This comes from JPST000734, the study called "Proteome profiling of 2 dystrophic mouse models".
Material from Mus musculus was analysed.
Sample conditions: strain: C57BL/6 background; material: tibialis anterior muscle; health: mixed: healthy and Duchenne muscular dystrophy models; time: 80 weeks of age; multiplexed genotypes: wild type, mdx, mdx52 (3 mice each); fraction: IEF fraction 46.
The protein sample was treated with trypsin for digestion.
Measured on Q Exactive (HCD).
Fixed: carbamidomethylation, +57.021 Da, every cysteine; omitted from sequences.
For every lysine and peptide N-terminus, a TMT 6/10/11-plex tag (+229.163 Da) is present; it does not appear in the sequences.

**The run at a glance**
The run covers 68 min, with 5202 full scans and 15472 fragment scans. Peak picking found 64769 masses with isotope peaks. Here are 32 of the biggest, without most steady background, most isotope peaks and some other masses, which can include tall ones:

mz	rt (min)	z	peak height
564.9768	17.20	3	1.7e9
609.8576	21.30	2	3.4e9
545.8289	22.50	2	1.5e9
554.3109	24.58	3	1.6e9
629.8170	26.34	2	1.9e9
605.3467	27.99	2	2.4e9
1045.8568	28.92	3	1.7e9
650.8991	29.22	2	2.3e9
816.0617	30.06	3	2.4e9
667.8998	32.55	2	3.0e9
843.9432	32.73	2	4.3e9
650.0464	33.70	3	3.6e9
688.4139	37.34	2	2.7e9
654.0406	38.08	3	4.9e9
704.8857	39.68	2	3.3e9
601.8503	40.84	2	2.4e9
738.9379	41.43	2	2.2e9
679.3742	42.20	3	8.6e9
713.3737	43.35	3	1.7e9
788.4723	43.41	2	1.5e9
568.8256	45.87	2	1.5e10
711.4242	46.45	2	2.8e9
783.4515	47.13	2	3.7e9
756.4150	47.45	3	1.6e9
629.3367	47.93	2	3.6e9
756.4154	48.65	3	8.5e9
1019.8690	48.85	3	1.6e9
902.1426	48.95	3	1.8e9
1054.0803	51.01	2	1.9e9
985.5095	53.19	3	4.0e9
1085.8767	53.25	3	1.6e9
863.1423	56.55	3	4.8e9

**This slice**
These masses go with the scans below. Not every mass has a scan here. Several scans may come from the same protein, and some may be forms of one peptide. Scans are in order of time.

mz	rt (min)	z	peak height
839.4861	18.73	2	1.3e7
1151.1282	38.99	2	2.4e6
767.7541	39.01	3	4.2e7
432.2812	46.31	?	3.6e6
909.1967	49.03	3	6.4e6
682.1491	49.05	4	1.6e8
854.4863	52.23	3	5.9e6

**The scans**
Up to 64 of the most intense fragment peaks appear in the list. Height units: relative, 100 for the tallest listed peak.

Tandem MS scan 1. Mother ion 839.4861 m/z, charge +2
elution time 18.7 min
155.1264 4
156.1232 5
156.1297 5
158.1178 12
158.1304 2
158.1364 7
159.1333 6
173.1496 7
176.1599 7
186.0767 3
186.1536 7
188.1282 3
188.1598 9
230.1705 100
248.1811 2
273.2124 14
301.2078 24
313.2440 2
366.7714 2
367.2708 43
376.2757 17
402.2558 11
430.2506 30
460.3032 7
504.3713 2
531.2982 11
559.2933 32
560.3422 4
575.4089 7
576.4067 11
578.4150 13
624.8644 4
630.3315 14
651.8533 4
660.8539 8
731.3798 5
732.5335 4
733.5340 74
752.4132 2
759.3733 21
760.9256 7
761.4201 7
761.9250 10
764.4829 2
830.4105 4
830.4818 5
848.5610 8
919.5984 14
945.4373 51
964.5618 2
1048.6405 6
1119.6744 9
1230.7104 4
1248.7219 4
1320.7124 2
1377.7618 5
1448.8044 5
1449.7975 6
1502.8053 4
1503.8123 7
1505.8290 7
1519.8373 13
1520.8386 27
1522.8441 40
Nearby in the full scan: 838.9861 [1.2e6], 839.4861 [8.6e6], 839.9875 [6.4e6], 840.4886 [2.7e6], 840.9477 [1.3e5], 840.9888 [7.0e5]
Top hit: unknown

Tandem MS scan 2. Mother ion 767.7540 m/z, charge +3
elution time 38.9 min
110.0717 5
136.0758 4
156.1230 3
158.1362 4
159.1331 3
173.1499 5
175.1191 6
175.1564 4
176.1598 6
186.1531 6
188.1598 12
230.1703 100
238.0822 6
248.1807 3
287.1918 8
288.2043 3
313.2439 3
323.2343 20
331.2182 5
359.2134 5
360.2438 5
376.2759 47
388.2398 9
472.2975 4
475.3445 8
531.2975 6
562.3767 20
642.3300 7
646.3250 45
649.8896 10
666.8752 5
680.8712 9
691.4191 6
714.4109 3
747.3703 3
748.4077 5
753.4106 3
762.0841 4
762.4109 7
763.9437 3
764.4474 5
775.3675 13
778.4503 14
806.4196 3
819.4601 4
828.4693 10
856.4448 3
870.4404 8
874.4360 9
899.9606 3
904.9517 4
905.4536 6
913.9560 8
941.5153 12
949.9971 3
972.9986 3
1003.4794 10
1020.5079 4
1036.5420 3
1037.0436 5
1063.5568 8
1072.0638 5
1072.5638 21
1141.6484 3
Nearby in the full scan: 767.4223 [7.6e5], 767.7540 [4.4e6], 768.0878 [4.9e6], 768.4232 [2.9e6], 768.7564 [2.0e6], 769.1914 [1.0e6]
Top hit: GTE(me)DEVEKYSESVK
ID confidence: 90%
From: Tropomyosin beta chain (Tpm2, P58774)
Annotation: immonium Y 136.0758, intact tag 230.1703, b1 287.1918, a2 360.2438, y1 376.2759, b2 388.2398, y2 475.3445, b3 531.2975, y3 562.3767, b4 646.3250, y7(2+) 649.8896, b8(2+) 680.8712, y4 691.4191, y8(2+) 714.4109, a5 747.3703, p-NH3(3+) 762.0841, b9(2+) 762.4109, y9(2+) 763.9437, y9(2+) 13C 764.4474, b5 775.3675, y5 778.4503, y10-H2O(2+) 819.4601, y10(2+) 828.4693, b11(2+) 870.4404, b6 874.4360, b12-H2O(2+) 904.9517, b12-H2O(2+) 13C 905.4536, b12(2+) 913.9560, y6 941.5153, b7 1003.4794

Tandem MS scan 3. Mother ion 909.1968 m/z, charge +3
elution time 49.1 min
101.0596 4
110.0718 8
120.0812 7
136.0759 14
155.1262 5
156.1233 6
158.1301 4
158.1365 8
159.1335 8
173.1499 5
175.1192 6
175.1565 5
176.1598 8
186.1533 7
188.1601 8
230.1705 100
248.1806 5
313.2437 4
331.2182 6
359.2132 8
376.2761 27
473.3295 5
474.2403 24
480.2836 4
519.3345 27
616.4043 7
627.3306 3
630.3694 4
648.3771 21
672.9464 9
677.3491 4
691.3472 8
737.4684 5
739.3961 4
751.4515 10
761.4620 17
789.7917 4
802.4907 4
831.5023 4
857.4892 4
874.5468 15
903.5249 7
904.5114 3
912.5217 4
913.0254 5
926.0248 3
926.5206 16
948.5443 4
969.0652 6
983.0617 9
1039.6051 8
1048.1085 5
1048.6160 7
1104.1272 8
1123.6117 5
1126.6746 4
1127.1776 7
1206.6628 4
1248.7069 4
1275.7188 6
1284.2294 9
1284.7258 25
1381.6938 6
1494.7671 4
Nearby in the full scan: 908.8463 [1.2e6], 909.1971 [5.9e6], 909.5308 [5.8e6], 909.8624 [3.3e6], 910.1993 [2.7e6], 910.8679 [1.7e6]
Top hit: EDKYEEEIKLLEE(me)K
ID confidence: 90%
From: Tropomyosin beta chain (Tpm2, P58774)
Annotation: immonium Y 136.0759, intact tag 230.1705, a1 331.2182, b1 359.2132, y1 376.2761, b2 474.2403, y2 519.3345, y6(2+) 616.4043, y3-H2O 630.3694, y3 648.3771, y7(2+) 672.9464, b7(2+) 691.3472, y8(2+) 737.4684, y12(3+) 751.4515, y4 761.4620, y13(3+) 789.7917, b3 831.5023, y5 874.5468, p-NH3(3+) 903.5249, b9(2+) 926.5206, b10(2+) 983.0617, b11(2+) 1039.6051, b12(2+) 1104.1272, b5 1123.6117, y12(2+) 1126.6746, y12(2+) 13C 1127.1776, b7 1381.6938, b8 1494.7671

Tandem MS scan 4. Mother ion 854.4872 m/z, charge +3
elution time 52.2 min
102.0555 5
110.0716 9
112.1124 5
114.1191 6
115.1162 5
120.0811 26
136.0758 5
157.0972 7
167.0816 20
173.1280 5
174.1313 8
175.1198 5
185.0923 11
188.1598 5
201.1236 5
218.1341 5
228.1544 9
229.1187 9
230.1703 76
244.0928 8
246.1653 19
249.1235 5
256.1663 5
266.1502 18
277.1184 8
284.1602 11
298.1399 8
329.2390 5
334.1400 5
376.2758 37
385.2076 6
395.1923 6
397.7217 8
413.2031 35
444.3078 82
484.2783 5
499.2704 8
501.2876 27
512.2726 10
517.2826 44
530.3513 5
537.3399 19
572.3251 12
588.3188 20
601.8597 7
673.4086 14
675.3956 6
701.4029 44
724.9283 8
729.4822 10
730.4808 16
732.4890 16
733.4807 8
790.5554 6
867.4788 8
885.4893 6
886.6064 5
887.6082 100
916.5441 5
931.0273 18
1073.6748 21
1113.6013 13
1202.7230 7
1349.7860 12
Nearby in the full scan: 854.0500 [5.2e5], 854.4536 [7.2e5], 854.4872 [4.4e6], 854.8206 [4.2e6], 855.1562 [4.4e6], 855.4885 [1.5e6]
Top hit: not identified

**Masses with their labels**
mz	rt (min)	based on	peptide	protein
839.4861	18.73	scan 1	unassigned	-
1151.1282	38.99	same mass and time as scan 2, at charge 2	GTE(me)DEVEKYSESVK	Tpm2
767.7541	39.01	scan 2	GTE(me)DEVEKYSESVK	Tpm2
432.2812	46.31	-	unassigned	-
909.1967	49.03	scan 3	EDKYEEEIKLLEE(me)K	Tpm2
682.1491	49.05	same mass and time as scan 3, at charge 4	EDKYEEEIKLLEE(me)K	Tpm2
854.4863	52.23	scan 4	unassigned	-

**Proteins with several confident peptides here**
- Scans 2 and 3: 2 peptides of Tropomyosin beta chain (Tpm2, P58774). These scans cover residues 52-65 and 218-231 of its 284 residues.